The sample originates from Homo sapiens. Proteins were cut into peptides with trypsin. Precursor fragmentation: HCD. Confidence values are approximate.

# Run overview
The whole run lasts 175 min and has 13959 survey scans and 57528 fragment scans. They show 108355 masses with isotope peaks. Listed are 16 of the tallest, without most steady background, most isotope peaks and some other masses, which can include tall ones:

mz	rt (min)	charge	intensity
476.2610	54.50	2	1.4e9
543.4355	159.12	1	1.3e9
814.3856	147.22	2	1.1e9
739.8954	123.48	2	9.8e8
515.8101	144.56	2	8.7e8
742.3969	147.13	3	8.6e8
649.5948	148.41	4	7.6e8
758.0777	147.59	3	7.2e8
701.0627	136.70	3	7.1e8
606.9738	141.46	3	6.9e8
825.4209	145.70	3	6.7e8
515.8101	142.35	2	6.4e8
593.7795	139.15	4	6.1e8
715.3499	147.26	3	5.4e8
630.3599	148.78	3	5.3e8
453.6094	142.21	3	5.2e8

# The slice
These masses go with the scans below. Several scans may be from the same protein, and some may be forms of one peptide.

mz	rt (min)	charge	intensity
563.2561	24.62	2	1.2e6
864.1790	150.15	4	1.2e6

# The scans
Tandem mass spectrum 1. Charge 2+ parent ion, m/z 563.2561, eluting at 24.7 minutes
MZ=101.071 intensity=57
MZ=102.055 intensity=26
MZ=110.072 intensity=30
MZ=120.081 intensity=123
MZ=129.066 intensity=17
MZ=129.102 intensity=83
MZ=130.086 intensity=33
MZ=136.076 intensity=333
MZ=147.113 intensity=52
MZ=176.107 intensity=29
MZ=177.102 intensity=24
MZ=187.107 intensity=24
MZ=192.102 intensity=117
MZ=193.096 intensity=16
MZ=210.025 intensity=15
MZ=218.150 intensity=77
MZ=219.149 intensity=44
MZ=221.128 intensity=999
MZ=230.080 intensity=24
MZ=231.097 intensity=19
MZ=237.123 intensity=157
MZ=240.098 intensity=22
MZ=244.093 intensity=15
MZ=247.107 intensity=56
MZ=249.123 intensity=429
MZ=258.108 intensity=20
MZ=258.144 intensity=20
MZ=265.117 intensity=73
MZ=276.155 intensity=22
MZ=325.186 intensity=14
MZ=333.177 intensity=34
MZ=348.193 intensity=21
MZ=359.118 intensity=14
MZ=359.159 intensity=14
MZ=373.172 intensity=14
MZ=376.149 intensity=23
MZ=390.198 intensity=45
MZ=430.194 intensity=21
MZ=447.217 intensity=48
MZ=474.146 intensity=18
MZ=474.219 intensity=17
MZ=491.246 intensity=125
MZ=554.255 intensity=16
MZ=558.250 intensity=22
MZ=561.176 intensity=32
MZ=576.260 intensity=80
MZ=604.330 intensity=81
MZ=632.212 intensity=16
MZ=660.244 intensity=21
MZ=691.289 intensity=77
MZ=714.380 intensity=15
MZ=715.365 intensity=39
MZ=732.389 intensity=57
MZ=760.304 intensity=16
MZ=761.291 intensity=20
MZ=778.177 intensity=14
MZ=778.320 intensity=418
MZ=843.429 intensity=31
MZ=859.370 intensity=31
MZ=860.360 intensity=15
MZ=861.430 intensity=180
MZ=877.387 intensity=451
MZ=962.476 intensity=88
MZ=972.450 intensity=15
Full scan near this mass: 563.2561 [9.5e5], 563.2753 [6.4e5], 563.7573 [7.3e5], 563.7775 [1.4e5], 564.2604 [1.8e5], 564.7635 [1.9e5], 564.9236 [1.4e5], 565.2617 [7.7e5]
Candidate peptides: {"TFVSDENDAK": 0.99}
Explained peaks:
102.06  immonium E
120.08  immonium F
129.10  y1-H2O
130.09  y1-NH3
147.11  y1
187.11  int. VS
218.15  y2
221.13  a2
244.09  int. EN
249.12  b2
333.18  y3
348.19  b3
359.12  int. DEN
430.19  y4-NH3
447.22  y4
474.15  int. DEND
554.26  prec-H2O(2+)
558.25  y5-H2O
576.26  y5
691.29  y6
760.30  y7-H2O
761.29  y7-NH3
778.32  y7
859.37  y8-H2O
860.36  y8-NH3
877.39  y8

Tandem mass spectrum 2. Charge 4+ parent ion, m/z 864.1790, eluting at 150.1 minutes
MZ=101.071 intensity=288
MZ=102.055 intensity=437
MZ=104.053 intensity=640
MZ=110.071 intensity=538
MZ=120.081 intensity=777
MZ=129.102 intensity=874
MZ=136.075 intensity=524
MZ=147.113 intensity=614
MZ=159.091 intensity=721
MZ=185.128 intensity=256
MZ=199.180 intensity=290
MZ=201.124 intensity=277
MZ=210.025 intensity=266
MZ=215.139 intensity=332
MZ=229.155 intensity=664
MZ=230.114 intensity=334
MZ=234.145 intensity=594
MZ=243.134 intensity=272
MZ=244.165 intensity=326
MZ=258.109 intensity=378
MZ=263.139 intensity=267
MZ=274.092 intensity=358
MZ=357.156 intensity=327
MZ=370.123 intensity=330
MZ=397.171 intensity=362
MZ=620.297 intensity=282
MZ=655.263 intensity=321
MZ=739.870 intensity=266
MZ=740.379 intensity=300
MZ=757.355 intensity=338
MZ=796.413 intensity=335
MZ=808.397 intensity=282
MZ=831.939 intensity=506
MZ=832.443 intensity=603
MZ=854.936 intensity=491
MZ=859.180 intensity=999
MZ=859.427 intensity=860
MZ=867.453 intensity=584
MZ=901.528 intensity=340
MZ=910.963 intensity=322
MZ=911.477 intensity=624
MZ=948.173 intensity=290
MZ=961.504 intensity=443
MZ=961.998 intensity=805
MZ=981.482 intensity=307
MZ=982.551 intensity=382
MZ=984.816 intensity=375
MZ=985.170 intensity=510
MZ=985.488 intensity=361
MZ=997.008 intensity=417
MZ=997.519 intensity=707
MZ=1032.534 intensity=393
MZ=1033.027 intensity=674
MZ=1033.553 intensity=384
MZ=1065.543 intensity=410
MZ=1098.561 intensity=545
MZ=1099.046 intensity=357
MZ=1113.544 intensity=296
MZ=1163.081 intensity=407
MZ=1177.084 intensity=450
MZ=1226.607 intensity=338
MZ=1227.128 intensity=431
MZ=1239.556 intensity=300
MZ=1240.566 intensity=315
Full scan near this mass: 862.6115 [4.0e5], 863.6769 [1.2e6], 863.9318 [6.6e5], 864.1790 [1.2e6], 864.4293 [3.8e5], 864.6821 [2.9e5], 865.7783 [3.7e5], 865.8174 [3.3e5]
Candidate peptides: {"QEELGDLVDKEMAATSAAIETATARIEEMLSK via the M+3 peak": 0.85}
Explained peaks:
101.07  a1
102.06  immonium E
104.05  immonium M
129.10  y1-H2O
147.11  y1
230.11  a2
234.15  y2
258.11  b2
370.12  b3-NH3
620.30  b11-NH3(2+)
655.26  b6-NH3
739.87  y13(2+)
740.38  y13(2+)+i
796.41  y14(2+)
831.94  y15(2+)
832.44  y15(2+)+i
859.18  prec-NH3(4+)
859.43  prec-NH3(4+)+i
867.45  y16(2+)
910.96  y17(2+)
961.50  y18(2+)
962.00  y18(2+)+i
997.01  y19(2+)
997.52  y19(2+)+i
1032.53  y20(2+)
1033.03  y20(2+)+i
1226.61  y23(2+)
1239.56  b11-NH3
1240.57  b11-NH3+i

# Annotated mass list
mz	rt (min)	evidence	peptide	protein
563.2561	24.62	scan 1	TFVSDENDAK	DDX39A (or a close relative)
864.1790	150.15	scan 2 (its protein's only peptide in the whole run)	QEELGDLVDKEMAATSAAIETATARIEEMLSK via the M+3 peak	HIP1 (rests on one peptide)